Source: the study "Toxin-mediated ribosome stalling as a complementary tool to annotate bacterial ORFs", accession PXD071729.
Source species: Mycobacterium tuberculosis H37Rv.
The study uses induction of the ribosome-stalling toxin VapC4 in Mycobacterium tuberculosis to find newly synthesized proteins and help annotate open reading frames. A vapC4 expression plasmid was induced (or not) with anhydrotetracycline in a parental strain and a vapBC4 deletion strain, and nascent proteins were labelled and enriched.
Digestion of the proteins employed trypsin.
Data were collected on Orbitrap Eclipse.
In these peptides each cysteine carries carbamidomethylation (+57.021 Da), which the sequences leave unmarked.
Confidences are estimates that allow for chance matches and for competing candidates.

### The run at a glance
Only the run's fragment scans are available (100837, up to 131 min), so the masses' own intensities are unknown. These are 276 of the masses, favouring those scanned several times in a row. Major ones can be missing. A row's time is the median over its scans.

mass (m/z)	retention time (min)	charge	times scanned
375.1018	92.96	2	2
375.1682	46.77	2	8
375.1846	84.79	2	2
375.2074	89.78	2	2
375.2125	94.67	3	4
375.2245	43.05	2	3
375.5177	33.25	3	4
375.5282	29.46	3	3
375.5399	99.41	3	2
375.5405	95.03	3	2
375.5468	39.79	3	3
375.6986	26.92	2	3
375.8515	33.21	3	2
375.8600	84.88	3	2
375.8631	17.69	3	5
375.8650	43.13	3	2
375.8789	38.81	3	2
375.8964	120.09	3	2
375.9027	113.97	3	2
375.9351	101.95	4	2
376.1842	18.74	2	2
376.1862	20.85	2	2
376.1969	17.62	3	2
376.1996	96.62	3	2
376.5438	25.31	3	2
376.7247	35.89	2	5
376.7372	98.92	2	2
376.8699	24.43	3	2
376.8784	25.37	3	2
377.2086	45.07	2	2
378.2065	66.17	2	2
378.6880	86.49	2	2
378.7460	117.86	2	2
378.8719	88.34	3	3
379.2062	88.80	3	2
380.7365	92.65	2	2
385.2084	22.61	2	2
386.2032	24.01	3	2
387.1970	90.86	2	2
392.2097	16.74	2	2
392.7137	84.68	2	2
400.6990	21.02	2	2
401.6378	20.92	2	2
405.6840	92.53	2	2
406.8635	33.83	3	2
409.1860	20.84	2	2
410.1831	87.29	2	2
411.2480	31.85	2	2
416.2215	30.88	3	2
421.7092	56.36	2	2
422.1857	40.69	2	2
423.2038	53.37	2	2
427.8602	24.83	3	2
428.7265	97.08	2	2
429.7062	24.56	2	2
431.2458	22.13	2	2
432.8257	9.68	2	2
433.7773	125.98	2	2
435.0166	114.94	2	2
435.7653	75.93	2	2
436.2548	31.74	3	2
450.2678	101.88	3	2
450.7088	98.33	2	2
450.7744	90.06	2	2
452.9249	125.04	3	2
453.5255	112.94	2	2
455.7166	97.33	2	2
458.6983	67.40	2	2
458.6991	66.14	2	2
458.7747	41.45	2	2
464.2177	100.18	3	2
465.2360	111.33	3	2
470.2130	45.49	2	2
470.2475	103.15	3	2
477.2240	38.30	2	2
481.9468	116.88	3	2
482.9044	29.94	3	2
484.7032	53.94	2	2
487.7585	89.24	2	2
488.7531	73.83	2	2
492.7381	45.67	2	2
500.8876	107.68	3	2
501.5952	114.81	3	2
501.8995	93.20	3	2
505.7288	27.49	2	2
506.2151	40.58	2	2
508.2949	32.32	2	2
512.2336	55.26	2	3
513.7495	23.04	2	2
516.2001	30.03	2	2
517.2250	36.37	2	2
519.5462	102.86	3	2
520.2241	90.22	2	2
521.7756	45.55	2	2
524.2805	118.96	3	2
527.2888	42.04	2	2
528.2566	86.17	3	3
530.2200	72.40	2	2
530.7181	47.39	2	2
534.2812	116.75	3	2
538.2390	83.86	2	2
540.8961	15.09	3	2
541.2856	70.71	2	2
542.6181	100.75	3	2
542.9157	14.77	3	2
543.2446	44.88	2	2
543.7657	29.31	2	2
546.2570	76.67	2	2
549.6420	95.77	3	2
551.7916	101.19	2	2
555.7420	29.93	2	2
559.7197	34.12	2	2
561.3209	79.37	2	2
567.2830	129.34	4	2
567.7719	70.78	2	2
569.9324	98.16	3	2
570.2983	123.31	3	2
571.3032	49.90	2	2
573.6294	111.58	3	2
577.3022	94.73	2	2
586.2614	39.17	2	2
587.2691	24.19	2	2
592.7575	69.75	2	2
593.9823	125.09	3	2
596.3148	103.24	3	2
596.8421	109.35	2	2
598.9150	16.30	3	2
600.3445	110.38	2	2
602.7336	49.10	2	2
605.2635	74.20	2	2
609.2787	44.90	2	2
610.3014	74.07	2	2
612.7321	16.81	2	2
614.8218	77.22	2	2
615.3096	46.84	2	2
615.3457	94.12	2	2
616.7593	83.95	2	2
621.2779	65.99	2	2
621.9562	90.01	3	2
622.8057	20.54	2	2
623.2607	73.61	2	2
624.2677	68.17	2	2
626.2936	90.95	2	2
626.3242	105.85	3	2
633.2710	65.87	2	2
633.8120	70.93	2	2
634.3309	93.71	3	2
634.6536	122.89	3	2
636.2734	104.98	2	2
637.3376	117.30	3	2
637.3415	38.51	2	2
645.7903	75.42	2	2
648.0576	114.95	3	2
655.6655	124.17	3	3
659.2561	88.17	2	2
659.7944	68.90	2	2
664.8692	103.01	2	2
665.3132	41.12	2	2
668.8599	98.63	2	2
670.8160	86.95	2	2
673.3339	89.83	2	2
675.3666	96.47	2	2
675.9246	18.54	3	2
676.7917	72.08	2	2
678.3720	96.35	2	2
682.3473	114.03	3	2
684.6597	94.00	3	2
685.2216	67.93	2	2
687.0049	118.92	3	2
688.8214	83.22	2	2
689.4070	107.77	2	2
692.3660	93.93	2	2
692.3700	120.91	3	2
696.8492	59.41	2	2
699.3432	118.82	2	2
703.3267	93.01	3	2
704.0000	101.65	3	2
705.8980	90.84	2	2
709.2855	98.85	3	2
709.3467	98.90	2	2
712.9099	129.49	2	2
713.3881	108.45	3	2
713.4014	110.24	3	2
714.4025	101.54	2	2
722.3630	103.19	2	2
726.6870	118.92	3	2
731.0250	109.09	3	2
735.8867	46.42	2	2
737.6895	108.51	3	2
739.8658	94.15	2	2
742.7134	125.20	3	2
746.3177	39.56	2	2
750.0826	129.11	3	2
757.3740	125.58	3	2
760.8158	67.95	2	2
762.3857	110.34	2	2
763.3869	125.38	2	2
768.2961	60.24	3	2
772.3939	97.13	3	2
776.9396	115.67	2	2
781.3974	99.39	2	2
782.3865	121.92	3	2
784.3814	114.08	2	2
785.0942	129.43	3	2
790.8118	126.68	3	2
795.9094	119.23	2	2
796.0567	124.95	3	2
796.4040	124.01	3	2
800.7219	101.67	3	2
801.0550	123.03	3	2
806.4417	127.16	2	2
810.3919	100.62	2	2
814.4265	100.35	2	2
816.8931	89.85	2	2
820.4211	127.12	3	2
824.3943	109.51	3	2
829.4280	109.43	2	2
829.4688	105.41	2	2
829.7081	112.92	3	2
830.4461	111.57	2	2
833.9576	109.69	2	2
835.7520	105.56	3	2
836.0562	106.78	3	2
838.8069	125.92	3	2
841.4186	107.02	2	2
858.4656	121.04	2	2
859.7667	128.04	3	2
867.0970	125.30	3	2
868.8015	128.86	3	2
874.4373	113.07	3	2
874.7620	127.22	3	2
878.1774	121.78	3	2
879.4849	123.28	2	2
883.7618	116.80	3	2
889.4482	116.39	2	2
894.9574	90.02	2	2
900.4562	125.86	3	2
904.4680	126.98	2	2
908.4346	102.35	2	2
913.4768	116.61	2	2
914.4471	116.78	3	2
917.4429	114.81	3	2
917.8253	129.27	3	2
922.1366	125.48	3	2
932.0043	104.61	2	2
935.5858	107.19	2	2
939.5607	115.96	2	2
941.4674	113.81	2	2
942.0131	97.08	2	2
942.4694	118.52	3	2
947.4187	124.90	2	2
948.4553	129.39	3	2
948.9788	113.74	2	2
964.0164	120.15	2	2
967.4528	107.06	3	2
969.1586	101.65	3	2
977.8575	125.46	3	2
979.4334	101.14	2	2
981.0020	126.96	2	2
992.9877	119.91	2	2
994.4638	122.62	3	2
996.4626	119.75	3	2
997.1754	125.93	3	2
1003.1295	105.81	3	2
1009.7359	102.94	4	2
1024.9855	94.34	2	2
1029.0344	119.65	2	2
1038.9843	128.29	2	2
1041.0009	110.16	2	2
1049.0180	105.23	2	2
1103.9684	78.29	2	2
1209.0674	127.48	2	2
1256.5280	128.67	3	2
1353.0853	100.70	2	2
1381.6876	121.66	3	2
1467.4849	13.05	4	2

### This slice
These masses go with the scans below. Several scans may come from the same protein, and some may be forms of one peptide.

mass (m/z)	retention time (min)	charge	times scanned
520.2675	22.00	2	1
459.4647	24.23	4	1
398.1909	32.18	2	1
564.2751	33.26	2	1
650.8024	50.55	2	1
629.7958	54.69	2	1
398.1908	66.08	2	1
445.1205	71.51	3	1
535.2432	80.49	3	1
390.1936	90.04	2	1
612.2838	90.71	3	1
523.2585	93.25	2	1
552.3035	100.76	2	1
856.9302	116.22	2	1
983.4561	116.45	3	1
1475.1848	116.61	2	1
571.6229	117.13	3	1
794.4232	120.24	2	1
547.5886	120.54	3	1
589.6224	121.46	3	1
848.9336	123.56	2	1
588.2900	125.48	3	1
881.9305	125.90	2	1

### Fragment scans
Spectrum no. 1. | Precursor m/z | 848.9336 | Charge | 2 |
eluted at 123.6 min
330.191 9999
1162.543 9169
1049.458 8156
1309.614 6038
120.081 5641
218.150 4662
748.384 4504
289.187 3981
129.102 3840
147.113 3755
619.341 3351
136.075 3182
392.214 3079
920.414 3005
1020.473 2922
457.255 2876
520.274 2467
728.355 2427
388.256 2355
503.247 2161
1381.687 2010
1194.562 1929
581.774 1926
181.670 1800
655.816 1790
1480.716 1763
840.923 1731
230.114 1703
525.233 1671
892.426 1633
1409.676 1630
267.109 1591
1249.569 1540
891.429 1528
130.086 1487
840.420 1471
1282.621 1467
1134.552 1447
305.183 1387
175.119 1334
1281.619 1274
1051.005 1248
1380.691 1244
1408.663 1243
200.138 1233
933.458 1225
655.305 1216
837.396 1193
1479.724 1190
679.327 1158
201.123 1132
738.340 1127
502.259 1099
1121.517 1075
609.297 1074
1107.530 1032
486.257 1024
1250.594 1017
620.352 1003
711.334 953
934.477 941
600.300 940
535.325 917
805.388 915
ID: RLTSMSEDELFVAAK
Match confidence: 99%
Labelled peaks:
ion	m/z
immonium F	120.081
y1-H2O	129.102
y1-NH3	130.086
y1	147.113
y2-H2O	200.138
y2-NH3	201.123
y2	218.150
y3	289.187
y4	388.256
y9-H2O^2	502.259
b9^2	525.233
y5	535.325
b10^2	581.774
b11^2	655.305
b7	805.388
precursor-NH3^2	840.420
precursor-NH3^2 iso1	840.923
a8	892.426
b8	920.414
b9	1049.458
a10	1134.552
b10	1162.543
a11	1281.619
a11 iso1	1282.621
b11	1309.614
b13	1479.724
b13 iso1	1480.716
Looks chimeric with: KDIENQYETQITQIEHEVSSSGQEVQSSAK [z=4] - y3 305.183, y4 392.214, b4 486.257, y5 520.274, b5 600.300, y6 619.341, b6 728.355, y7 748.384, y9 933.458, y11 1107.530, b9 1121.517, y12 1194.562, b10 1249.569

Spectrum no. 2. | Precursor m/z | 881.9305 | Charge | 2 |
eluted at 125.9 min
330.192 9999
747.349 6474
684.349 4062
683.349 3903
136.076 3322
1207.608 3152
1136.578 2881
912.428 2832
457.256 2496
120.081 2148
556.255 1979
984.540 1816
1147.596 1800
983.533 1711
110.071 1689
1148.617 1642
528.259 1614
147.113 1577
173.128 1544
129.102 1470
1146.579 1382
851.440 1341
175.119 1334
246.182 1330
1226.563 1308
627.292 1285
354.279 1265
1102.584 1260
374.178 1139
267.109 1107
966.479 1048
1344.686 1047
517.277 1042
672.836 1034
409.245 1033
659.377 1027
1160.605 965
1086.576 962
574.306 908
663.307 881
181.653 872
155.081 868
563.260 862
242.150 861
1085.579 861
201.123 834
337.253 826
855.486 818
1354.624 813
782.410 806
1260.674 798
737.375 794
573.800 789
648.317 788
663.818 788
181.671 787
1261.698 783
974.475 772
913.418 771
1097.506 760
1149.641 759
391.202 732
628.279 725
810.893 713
ID: AAFEHAGLDWQQYVK
Match confidence: 99%
Labelled peaks:
ion	m/z
immonium H	110.071
immonium F	120.081
y1-H2O	129.102
immonium Y	136.076
y1	147.113
internal-AGL	242.150
y2	246.182
internal-QYV	391.202
y3	409.245
a5	528.259
b5	556.255
b6	627.292
y11^2	672.836
y13^2	810.893
y6	851.440
b9	912.428
y7	966.479
y9	1136.578
y10	1207.608
b11	1226.563
y11	1344.686
b12	1354.624

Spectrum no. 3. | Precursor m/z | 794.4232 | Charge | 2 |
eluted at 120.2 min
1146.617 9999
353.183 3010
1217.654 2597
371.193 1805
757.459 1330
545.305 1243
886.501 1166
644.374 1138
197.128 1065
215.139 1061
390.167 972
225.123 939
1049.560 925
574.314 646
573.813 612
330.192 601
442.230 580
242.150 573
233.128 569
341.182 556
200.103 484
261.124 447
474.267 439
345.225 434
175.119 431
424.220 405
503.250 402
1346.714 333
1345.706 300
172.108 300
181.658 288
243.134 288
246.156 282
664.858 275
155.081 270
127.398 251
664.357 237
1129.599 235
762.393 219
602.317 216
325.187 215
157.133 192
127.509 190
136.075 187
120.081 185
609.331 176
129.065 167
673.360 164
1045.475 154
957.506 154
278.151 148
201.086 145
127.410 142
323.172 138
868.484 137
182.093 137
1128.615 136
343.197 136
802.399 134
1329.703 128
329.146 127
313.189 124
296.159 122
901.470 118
ID: ELQAPYELVAEVAR
Match confidence: 99%
Labelled peaks:
ion	m/z
immonium Y	136.075
internal-QA-CO	172.108
y1	175.119
internal-QA	200.103
internal-AE	201.086
a2	215.139
b2-H2O	225.123
internal-PY-CO	233.128
internal-LQ	242.150
b2	243.134
y2	246.156
internal-PY	261.124
internal-LQA	313.189
a3	343.197
y3	345.225
b3-H2O	353.183
b3	371.193
internal-PYE	390.167
b4-H2O	424.220
b4	442.230
y4	474.267
internal-PYEL	503.250
y5	545.305
y10^2	573.813
y10^2 iso1	574.314
internal-PYELV	602.317
y11^2	609.331
y6	644.374
y12-H2O^2	664.357
y12-H2O^2 iso1	664.858
y12^2	673.360
y7	757.459
y8-H2O	868.484
y8	886.501
y9	1049.560
y10-H2O	1128.615
y10-NH3	1129.599
y10	1146.617
y11	1217.654
y12	1345.706
y12 iso1	1346.714

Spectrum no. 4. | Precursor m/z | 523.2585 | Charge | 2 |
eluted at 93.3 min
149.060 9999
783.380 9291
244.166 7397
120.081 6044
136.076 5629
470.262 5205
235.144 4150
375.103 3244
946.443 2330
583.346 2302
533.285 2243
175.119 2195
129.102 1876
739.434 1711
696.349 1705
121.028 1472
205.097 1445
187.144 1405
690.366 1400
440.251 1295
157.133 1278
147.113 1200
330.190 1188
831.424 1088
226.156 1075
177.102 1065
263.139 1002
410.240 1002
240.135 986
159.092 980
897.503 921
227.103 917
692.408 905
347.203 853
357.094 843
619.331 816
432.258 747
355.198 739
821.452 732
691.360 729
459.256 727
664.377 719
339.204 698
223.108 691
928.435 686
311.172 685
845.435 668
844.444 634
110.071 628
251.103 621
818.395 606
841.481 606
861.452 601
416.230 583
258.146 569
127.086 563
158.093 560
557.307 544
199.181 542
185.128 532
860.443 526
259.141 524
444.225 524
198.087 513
ID: VYSYWATR
Match confidence: 99%
Labelled peaks:
ion	m/z
immonium Y	136.076
y1-NH3	158.093
immonium W	159.092
y1	175.119
a2	235.144
y2-NH3	259.141
b2	263.139
y3	347.203
y4	533.285
y5	696.349
y6	783.380
y7-H2O	928.435
y7	946.443
Looks chimeric with: FGTGVLPEPK [z=2] - y1 147.113, b2 205.097, y2 244.166, y4 470.262, y5 583.346, y7 739.434, y9 897.503

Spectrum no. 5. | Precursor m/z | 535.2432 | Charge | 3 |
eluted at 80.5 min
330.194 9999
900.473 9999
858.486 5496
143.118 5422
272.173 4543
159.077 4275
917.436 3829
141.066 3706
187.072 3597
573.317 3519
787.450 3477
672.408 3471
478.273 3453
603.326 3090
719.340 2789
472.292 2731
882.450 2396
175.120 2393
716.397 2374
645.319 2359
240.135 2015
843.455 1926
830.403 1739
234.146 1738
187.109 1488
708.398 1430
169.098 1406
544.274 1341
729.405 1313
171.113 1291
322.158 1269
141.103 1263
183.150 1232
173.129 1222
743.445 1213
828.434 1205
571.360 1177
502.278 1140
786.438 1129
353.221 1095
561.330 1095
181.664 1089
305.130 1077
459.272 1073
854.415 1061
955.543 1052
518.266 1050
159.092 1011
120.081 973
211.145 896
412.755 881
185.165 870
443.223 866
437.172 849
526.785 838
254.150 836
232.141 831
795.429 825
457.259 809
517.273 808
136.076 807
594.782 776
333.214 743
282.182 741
ID: GEAGTGDVSNATTHMR
Match confidence: 99%
Labelled peaks:
ion	m/z
a2	159.077
y1	175.120
b2	187.072
y3	443.223
y4	544.274
y11^2	594.782
y5	645.319
y7	830.403
y8	917.436

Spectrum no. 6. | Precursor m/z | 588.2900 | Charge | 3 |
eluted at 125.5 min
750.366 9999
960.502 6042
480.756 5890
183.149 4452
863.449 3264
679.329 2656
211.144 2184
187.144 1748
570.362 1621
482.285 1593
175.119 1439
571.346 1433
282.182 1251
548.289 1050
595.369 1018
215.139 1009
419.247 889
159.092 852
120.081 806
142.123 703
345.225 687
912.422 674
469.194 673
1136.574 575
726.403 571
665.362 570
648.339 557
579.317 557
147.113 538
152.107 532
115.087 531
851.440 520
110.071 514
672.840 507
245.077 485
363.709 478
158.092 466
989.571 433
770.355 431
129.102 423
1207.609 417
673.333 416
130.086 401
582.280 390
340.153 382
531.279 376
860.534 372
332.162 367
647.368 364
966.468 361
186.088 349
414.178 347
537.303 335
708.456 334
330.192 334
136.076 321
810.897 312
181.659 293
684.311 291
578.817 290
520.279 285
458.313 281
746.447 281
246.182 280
The same neutral mass as scan 2, in a different charge state and at about the same time. Shared peaks include scan 2's y1, y2, y6, y7, y9, y10, y11^2 and y13^2.
ID: AAFEHAGLDWQQYVK
Match confidence: 99%
Labelled peaks:
ion	m/z
immonium H	110.071
a2	115.087
immonium F	120.081
y1-H2O	129.102
y1-NH3	130.086
immonium Y	136.076
y1	147.113
immonium W	159.092
y2	246.182
y4-NH3	520.279
y8-H2O^2	531.279
y4	537.303
y5-NH3	648.339
y5	665.362
y11^2	672.840
b7	684.311
y13^2	810.897
y6	851.440
b9	912.422
y7	966.468
y9	1136.574
y10	1207.609

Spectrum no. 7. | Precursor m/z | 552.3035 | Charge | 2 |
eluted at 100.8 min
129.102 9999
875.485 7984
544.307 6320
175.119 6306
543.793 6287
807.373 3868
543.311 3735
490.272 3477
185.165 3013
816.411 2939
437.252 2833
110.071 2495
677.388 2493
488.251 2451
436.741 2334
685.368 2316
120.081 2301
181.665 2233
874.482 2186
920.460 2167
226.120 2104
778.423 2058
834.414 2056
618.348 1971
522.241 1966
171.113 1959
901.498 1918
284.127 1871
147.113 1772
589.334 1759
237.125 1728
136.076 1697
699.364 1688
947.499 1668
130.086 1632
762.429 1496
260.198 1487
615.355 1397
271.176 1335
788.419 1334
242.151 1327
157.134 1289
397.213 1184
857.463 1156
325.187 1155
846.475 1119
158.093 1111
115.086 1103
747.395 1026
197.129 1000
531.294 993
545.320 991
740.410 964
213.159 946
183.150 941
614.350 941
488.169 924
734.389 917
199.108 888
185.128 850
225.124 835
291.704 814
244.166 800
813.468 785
ID: RISEGAAMIR
Match confidence: 99%
Labelled peaks:
ion	m/z
y1-NH3	158.093
y1	175.119
y2-NH3	271.176
y4	490.272
precursor-NH3^2	543.793
y6	618.348
b7	685.368
y7	747.395
b8	816.411
y8	834.414
y9	947.499

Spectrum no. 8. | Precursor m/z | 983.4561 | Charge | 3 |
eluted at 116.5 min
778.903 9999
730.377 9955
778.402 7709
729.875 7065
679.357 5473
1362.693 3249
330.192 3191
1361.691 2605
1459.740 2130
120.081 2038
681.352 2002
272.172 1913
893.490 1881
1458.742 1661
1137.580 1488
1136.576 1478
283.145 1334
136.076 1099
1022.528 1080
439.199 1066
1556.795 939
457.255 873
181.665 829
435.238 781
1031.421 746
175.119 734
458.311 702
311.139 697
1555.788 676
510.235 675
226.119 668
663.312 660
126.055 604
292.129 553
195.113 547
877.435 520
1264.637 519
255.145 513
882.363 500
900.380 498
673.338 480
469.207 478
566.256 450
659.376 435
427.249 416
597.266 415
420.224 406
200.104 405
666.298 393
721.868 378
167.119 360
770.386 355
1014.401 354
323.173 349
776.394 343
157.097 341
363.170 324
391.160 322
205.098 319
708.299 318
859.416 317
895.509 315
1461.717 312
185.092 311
ID: FYQASSSEMFGASPPPQNELTPFYPR
Match confidence: 99%
Labelled peaks:
ion	m/z
immonium F	120.081
immonium Y	136.076
internal-SP-CO	157.097
internal-PP-CO	167.119
y1	175.119
internal-SP	185.092
internal-PP	195.113
internal-QA	200.104
internal-FG	205.098
internal-PQ	226.119
y2-NH3	255.145
y2	272.172
a2	283.145
internal-YQ	292.129
b2	311.139
internal-PPQ	323.173
internal-YQA	363.170
internal-PPPQ	420.224
y3	435.238
b3	439.199
internal-PQNE	469.207
b4	510.235
internal-PPQNE	566.256
b5	597.266
internal-PPPQNE	663.312
b6-H2O	666.298
y5	679.357
y11^2	681.352
y12^2	729.875
y12^2 iso1	730.377
y13^2	778.402
y13^2 iso1	778.903
y16-NH3^2	877.435
b8-H2O	882.363
y7	893.490
b8	900.380
b9-NH3	1014.401
y8	1022.528
b9	1031.421
y9	1136.576
y9 iso1	1137.580
y10	1264.637
y11	1361.691
y11 iso1	1362.693
y12	1458.742
y12 iso1	1459.740
y13	1555.788
y13 iso1	1556.795

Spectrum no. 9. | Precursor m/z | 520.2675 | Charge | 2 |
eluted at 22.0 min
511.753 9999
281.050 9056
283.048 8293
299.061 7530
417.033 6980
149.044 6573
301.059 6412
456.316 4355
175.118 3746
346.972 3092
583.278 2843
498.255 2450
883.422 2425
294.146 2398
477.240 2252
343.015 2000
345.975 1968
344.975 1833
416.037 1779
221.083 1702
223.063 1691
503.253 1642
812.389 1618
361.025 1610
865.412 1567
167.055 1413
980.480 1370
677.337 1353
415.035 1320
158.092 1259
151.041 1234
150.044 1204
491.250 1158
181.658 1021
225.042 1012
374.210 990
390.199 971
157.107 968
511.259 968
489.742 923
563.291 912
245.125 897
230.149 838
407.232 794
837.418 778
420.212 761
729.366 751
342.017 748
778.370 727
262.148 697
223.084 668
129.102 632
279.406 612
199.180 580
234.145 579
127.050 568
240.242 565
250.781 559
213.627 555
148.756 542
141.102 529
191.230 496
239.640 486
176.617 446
ID: RASTFNTSR
Match confidence: 99%
Labelled peaks:
ion	m/z
y1-H2O	157.107
y1-NH3	158.092
y1	175.118
y2-NH3	245.125
y2	262.148
y4	477.240
precursor-H2O^2	511.259
precursor-NH3^2	511.753
b5	563.291
b6	677.337
b7	778.370
y7	812.389
a8	837.418
b8	865.412
y8	883.422

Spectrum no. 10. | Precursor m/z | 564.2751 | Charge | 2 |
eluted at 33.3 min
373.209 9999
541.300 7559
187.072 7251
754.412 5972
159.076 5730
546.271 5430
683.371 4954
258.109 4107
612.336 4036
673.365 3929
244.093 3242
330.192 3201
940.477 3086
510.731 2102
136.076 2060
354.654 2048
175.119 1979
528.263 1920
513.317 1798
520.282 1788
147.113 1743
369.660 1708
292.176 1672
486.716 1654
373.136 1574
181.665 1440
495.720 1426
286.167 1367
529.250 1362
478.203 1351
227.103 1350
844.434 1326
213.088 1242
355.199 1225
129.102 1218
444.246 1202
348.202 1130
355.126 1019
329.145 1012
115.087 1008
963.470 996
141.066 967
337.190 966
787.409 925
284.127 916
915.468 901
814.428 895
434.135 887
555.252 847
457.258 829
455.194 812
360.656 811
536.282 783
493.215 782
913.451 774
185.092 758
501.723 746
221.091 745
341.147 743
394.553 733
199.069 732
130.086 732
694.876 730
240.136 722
ID: DAGEAAAPAPEK via the M+1 peak
Match confidence: 90%
Labelled peaks:
ion	m/z
y1-H2O	129.102
y1-NH3	130.086
y1	147.113
a2	159.076
b2	187.072
internal-PE	227.103
internal-AAP	240.136
b3	244.093
internal-AGE	258.109
internal-AGEA	329.145
internal-APAP	337.190
b4-H2O	355.126
y3-H2O	355.199
b4	373.136
y3	373.209
y4	444.246
y5	541.300
y6	612.336
y7	683.371
y8	754.412
y10	940.477

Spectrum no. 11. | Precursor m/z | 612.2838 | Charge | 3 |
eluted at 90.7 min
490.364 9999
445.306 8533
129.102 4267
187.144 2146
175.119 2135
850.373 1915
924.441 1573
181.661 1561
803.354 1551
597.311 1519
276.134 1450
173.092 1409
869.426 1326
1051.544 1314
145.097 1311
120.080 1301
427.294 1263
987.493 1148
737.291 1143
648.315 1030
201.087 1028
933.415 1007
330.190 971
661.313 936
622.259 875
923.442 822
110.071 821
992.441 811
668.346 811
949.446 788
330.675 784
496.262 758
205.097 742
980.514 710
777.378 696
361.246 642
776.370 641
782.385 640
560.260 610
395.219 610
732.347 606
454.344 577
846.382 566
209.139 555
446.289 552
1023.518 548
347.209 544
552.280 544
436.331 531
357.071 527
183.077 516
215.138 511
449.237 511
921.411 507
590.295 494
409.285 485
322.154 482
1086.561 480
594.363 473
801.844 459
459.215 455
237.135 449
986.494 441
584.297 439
ID: SKGEAGTGDVSNATTHM(+15.99)R
Match confidence: 90%
Labelled peaks:
ion	m/z
immonium H	110.071
y1	175.119
y2	322.154
y3	459.215
y4-CH4SO	496.262
y4	560.260
y5-CH4SO	597.311
y5	661.313
y6-CH4SO	668.346
y6	732.347
y7-CH4SO	782.385
y16-NH3^2	801.844
b9	803.354
y7	846.382
y8-CH4SO	869.426
y8	933.415

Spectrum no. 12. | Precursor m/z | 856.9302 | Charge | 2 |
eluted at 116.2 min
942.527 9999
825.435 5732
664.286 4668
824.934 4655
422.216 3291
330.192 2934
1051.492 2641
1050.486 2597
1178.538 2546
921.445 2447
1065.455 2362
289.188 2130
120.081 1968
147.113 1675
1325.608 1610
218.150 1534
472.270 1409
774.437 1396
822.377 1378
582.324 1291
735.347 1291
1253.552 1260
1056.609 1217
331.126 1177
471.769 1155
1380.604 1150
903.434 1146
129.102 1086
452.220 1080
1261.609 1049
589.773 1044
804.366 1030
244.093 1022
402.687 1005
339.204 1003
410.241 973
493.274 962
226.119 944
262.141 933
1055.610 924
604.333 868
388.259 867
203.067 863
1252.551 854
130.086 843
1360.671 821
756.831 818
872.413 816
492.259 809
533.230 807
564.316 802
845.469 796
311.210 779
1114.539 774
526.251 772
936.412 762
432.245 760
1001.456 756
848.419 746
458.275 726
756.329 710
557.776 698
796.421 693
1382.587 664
Relative to scan 1, the neutral mass is about 15.99 Da heavier. The peaks in common include scan 1's y1, y2, y3 and y4. Moved by the same mass, divided by the ion's charge: scan 1's b8 to 936.412, b9 to 1065.455, b9^2 to 533.230, b10 to 1178.538, b10^2 to 589.773.
ID: RLTSM(+15.99)SEDELFVAAK
Match confidence: 99%
Labelled peaks:
ion	m/z
immonium F	120.081
y1-H2O	129.102
y1-NH3	130.086
y1	147.113
y2	218.150
y3	289.188
y4	388.259
b7-NH3^2	402.687
b4	458.275
b9^2	533.230
b10^2	589.773
b7-NH3	804.366
precursor-CH4SO^2	824.934
precursor-CH4SO^2 iso1	825.435
precursor-NH3^2	848.419
b8-CH4SO	872.413
b8	936.412
b9-CH4SO	1001.456
b9	1065.455
b10-CH4SO	1114.539
b10	1178.538
b11-CH4SO	1261.609
b11	1325.608
b12-CH4SO	1360.671
Looks chimeric with: HGVQPSESVESDQMIPAGLATAVDK [z=3] - y2 262.141, b4 422.216, y4 432.245, y6 604.333, b7 735.347, y8 774.437, b8 822.377, y9 845.469, b9 921.445, y10 942.527, b10 1050.486, y11 1055.610, b12 1252.551, b13 1380.604

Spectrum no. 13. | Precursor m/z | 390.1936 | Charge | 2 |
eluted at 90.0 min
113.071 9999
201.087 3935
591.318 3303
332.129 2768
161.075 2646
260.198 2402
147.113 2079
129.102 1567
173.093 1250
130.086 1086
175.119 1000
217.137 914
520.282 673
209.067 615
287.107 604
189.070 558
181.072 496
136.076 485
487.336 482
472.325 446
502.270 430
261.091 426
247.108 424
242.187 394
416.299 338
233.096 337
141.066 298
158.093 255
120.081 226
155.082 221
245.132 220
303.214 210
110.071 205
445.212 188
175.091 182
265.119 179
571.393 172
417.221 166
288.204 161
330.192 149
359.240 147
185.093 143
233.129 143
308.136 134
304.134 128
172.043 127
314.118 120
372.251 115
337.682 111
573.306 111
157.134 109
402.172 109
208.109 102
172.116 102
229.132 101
ID: GMAEMLK
Match confidence: 98%
Labelled peaks:
ion	m/z
y1-H2O	129.102
y1-NH3	130.086
y1	147.113
a2	161.075
b2	189.070
y2-H2O	242.187
y2	260.198
internal-MAE-H2O	314.118
internal-MAE	332.129
internal-AEML	445.212
y4-H2O	502.270
y4	520.282
y5-H2O	573.306
y5	591.318

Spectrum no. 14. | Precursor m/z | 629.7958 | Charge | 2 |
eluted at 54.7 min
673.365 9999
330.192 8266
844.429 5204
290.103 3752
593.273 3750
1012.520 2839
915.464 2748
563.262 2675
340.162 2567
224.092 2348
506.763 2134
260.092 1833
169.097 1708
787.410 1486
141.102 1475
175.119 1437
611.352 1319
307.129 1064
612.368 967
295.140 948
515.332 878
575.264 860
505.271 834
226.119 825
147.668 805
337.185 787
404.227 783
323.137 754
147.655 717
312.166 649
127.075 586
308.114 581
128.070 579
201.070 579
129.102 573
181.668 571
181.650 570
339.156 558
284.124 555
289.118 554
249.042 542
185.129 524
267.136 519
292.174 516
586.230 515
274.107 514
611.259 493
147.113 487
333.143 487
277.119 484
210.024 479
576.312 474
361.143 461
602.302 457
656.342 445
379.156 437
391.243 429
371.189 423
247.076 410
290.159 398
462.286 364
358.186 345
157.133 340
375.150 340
ID: MDPAGNPATGTAR
Match confidence: 99%
Labelled peaks:
ion	m/z
y1	175.119
internal-PAG	226.119
b2	247.076
internal-DPA	284.124
y7^2	337.185
internal-PAGN	340.162
y4	404.227
y5	505.271
y11^2	506.763
y6	576.312
b6	586.230
y7-NH3	656.342
y7	673.365
y8	787.410
y9	844.429
y10	915.464
y11	1012.520

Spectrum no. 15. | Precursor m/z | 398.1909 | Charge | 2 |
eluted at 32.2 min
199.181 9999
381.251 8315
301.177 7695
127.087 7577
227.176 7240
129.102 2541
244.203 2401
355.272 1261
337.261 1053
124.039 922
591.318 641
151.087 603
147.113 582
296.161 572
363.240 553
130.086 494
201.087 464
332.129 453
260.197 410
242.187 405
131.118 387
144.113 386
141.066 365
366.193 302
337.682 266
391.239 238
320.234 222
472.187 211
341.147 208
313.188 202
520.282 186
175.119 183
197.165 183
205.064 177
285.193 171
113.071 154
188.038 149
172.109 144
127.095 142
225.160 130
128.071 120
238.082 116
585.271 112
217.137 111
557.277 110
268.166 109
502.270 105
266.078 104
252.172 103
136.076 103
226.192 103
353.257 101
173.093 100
Relative to scan 13, this peptide measures about 15.99 Da heavier. The peaks in common include scan 13's y1, y2, y4 and y5. Moved by the same mass: that scan's b2 to 205.064.
ID: GM(+15.99)AEMLK
Match confidence: 90%
Labelled peaks:
ion	m/z
y1-H2O	129.102
y1-NH3	130.086
b2-CH4SO	141.066
y1	147.113
b2	205.064
y2-H2O	242.187
y2	260.197
y5^2	296.161
b4-CH4SO	341.147
precursor-CH4SO^2	366.193
y3	391.239
b5-CH4SO	472.187
y4-H2O	502.270
y4	520.282
b6-CH4SO	585.271
y5	591.318

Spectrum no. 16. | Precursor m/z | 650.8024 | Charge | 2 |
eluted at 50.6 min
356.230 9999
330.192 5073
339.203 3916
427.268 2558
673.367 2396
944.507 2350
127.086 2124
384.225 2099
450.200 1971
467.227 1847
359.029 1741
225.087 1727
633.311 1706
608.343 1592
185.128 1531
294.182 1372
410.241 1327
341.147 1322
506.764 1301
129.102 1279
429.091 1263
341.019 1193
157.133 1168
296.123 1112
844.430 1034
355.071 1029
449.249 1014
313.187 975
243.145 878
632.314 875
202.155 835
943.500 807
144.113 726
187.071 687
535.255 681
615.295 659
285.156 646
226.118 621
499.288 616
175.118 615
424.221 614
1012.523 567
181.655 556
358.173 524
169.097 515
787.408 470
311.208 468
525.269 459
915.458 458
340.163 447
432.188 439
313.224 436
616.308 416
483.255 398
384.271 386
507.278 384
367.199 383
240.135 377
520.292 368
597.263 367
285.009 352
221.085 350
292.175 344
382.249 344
Relative to scan 14, the neutral mass is about 42.01 Da heavier. The peaks in common include scan 14's y1, y7, y8, y9, y10, y11 and y11^2.
ID: (+42.01)-MDPAGNPATGTAR
Match confidence: 90%
Labelled peaks:
ion	m/z
y1	175.118
y11^2	506.764
y7	673.367
y8	787.408
y9	844.430
y10	915.458
y11	1012.523

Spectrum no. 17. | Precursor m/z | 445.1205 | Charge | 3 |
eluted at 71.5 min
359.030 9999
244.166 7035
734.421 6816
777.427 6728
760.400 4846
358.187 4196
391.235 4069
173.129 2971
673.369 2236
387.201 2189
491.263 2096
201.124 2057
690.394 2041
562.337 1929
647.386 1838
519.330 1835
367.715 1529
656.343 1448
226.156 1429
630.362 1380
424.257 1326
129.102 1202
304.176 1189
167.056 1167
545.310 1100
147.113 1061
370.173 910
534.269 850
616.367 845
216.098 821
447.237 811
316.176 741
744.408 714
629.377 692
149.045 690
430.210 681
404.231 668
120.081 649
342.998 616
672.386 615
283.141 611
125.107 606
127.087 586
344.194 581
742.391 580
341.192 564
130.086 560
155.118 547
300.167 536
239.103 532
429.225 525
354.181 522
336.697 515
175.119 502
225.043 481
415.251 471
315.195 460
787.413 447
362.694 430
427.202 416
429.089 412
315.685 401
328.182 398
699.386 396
ID: unknown

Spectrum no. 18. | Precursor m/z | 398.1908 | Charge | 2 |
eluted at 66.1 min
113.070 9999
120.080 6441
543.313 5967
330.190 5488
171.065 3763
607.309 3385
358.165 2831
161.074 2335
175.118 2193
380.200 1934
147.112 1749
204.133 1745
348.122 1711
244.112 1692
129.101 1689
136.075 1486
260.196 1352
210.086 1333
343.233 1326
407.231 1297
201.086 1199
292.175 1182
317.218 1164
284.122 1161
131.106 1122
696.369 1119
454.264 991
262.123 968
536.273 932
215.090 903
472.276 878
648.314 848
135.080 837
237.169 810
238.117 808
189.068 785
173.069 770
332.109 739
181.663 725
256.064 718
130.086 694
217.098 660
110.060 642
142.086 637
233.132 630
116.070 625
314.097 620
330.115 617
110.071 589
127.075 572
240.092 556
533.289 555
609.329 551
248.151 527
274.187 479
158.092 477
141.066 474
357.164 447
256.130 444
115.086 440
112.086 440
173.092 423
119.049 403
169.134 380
Compared with scan 13, this peptide measures about 15.99 Da heavier. Shared peaks include scan 13's b2, y1 and y2. Shifted by that mass: that scan's y4 to 536.273, y5 to 607.309.
ID: GMAEM(+15.99)LK
Match confidence: 90%
Labelled peaks:
ion	m/z
y1-H2O	129.101
y1-NH3	130.086
y1	147.112
a2	161.074
b2	189.068
y2	260.196
y3-CH4SO	343.233
y3	407.231
y4-CH4SO	472.276
y4	536.273
y5-CH4SO	543.313
y5	607.309

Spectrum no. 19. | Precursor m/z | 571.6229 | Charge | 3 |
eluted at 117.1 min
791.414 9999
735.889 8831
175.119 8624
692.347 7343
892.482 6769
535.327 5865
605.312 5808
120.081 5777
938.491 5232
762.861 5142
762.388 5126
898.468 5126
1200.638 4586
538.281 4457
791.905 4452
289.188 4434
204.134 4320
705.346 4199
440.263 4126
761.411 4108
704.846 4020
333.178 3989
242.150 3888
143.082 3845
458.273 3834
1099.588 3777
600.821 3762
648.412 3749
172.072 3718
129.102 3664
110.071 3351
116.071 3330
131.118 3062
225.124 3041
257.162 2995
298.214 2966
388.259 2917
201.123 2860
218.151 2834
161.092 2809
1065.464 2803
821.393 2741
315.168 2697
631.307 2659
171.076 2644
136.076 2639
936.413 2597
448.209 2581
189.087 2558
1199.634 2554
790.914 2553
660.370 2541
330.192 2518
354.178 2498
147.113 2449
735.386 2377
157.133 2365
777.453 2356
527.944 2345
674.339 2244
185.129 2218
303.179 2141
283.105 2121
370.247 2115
The same neutral mass as scan 12, in a different charge state. Recurring here: scan 12's b4, b8, b9, y1, y2, y3 and y4.
ID: RLTSM(+15.99)SEDELFVAAK
Match confidence: 99%
Labelled peaks:
ion	m/z
immonium F	120.081
y1-H2O	129.102
y1	147.113
y2-NH3	201.123
y2	218.151
internal-VAA	242.150
y3	289.188
y4-H2O	370.247
y4	388.259
b4-H2O	440.263
b4	458.273
y5	535.327
b5	605.312
y6	648.412
b6-H2O	674.339
b6	692.347
y7	777.453
b7	821.393
y8	892.482
b8	936.413
b9	1065.464

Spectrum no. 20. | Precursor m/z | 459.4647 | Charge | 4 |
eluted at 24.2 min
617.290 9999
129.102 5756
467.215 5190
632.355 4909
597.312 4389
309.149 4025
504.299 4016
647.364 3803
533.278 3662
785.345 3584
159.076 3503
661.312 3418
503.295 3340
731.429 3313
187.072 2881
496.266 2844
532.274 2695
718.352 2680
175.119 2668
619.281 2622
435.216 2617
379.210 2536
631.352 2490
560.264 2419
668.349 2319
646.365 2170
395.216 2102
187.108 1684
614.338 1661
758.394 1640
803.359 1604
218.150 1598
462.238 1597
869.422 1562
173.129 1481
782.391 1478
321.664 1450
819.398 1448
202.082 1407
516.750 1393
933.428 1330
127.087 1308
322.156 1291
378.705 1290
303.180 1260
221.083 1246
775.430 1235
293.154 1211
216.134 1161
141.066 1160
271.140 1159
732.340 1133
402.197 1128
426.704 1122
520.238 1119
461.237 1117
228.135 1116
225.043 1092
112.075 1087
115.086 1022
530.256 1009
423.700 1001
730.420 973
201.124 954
The same neutral mass as scan 11, in a different charge state, but 66 min earlier. Recurring here: that scan's b9, y1, y2, y4, y5, y6 and y8.
ID: SKGEAGTGDVSNATTHM(+15.99)R
Match confidence: 99%
Labelled peaks:
ion	m/z
y1	175.119
b2	216.134
y2	322.156
y3-CH4SO	395.216
b4	402.197
y7^2	423.700
y8-CH4SO^2	435.216
y8^2	467.215
y4-CH4SO	496.266
y9^2	516.750
b6	530.256
y4	560.264
y5-CH4SO	597.312
y5	661.312
y6-CH4SO	668.349
y6	732.340
y7-CH4SO	782.391
b9-H2O	785.345
b9	803.359
y8-CH4SO	869.422
y8	933.428

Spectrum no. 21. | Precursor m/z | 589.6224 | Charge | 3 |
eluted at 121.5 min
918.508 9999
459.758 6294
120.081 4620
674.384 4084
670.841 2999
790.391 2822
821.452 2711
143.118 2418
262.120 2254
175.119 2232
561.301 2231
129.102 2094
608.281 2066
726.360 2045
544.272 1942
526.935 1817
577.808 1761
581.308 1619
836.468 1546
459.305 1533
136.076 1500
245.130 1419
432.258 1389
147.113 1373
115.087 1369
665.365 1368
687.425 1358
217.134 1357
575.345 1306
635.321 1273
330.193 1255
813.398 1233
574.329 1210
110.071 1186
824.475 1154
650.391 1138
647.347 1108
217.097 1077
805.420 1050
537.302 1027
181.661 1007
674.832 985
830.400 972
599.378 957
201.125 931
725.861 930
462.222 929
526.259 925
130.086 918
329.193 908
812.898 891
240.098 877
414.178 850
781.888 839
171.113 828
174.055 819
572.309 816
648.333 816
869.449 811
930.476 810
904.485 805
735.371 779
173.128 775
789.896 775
ID: AAFEHAGLDW(+3.99)QQYVK
Match confidence: 35%
Labelled peaks:
ion	m/z
immonium H	110.071
a2	115.087
immonium F	120.081
y1-H2O	129.102
y1-NH3	130.086
immonium Y	136.076
y1	147.113
y4	537.302
y5-NH3	648.333
y5	665.365
y11^2	674.832
y13^2	812.898
y13^2 iso1	813.398

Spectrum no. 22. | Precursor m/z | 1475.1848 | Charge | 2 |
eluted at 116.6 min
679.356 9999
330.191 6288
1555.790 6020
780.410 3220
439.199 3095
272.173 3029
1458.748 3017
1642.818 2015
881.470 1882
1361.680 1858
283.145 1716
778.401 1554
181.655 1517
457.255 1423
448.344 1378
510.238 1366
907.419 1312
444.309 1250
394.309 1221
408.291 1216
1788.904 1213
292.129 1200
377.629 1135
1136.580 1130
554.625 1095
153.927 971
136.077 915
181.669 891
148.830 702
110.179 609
ID: FYQASSSEMFGASPPPQNELTPFYPR via the M+1 peak
Match confidence: 90%
Labelled peaks:
ion	m/z
immonium Y	136.077
y2	272.173
a2	283.145
internal-YQ	292.129
b3	439.199
b4	510.238
y5	679.356
y13^2	778.401
y6	780.410
y9	1136.580
y11	1361.680
y12	1458.748
y13	1555.790
y14	1642.818

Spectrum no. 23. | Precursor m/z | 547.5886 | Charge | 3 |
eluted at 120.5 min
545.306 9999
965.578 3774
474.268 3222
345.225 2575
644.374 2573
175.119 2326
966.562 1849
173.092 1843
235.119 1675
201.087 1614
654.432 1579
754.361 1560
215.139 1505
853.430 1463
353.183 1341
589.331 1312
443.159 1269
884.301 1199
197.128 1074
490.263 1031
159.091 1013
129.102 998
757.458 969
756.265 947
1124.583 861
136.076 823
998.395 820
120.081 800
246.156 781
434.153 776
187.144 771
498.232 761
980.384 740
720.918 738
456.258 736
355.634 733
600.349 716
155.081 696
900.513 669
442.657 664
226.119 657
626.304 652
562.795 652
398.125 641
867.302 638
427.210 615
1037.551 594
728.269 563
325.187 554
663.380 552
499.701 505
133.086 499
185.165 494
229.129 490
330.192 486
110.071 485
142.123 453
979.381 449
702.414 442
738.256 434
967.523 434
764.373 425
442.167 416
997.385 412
Against scan 3, the neutral mass is about 52.91 Da heavier. The peaks in common include that scan's y1, y2, y3, y4, y5, y6 and y7.
ID: ELQAPYELVAEVAR plus an iron(III) ion in place of three protons (+52.911 Da), site not determined
Match confidence: 90%
Labelled peaks:
ion	m/z
immonium Y	136.076
y1	175.119
y2-NH3	229.129
y2	246.156
y3	345.225
y4-H2O	456.258
y4	474.268
y5	545.306
y6	644.374
y7	757.458
b7	884.301
b8-H2O	979.381
b8	997.385

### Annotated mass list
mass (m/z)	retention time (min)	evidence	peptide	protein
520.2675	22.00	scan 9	RASTFNTSR	gmdA
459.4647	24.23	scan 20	SKGEAGTGDVSNATTHM(+15.99)R	pdxS
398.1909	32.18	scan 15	GM(+15.99)AEMLK	pdxS
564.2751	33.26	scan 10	DAGEAAAPAPEK via the M+1 peak	dlaT
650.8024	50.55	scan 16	(+42.01)-MDPAGNPATGTAR	pdxS
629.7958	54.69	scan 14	MDPAGNPATGTAR	pdxS
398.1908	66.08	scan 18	GMAEM(+15.99)LK	pdxS
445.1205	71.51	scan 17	unassigned	-
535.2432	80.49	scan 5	GEAGTGDVSNATTHMR	pdxS
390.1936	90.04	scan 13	GMAEMLK	pdxS
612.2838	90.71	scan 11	SKGEAGTGDVSNATTHM(+15.99)R	pdxS
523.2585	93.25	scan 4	VYSYWATR	gmdA
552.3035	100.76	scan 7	RISEGAAMIR	pdxS
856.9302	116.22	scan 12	RLTSM(+15.99)SEDELFVAAK	pdxS
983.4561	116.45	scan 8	FYQASSSEMFGASPPPQNELTPFYPR	gmdA
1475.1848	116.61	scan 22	FYQASSSEMFGASPPPQNELTPFYPR via the M+1 peak	gmdA
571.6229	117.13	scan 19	RLTSM(+15.99)SEDELFVAAK	pdxS
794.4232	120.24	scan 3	ELQAPYELVAEVAR	pdxS
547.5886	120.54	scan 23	ELQAPYELVAEVAR plus an iron(III) ion in place of three protons (+52.911 Da), site not determined	pdxS
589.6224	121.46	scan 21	AAFEHAGLDW(+3.99)QQYVK (only a guess)	gmdA, if the peptide is right
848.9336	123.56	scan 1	RLTSMSEDELFVAAK	pdxS
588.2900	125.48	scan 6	AAFEHAGLDWQQYVK	gmdA
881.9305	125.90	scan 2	AAFEHAGLDWQQYVK	gmdA

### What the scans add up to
- Scans 1, 3, 5, 7, 11, 12, 13, 14, 15, 16, 18, 19, 20 and 23: 7 peptides of Pyridoxal 5'-phosphate synthase subunit PdxS (pdxS, P9WII9). These scans cover residues 1-13, 17-23, 143-170 and 178-206 of its 299 residues.
- Scans 2, 4, 6, 8, 9 and 22: 4 peptides of GDP-mannose 4,6-dehydratase (gmdA, P71790). These scans cover residues 34-42, 125-150, 158-165 and 261-275 of its 340 residues. Scan 21 may belong here too.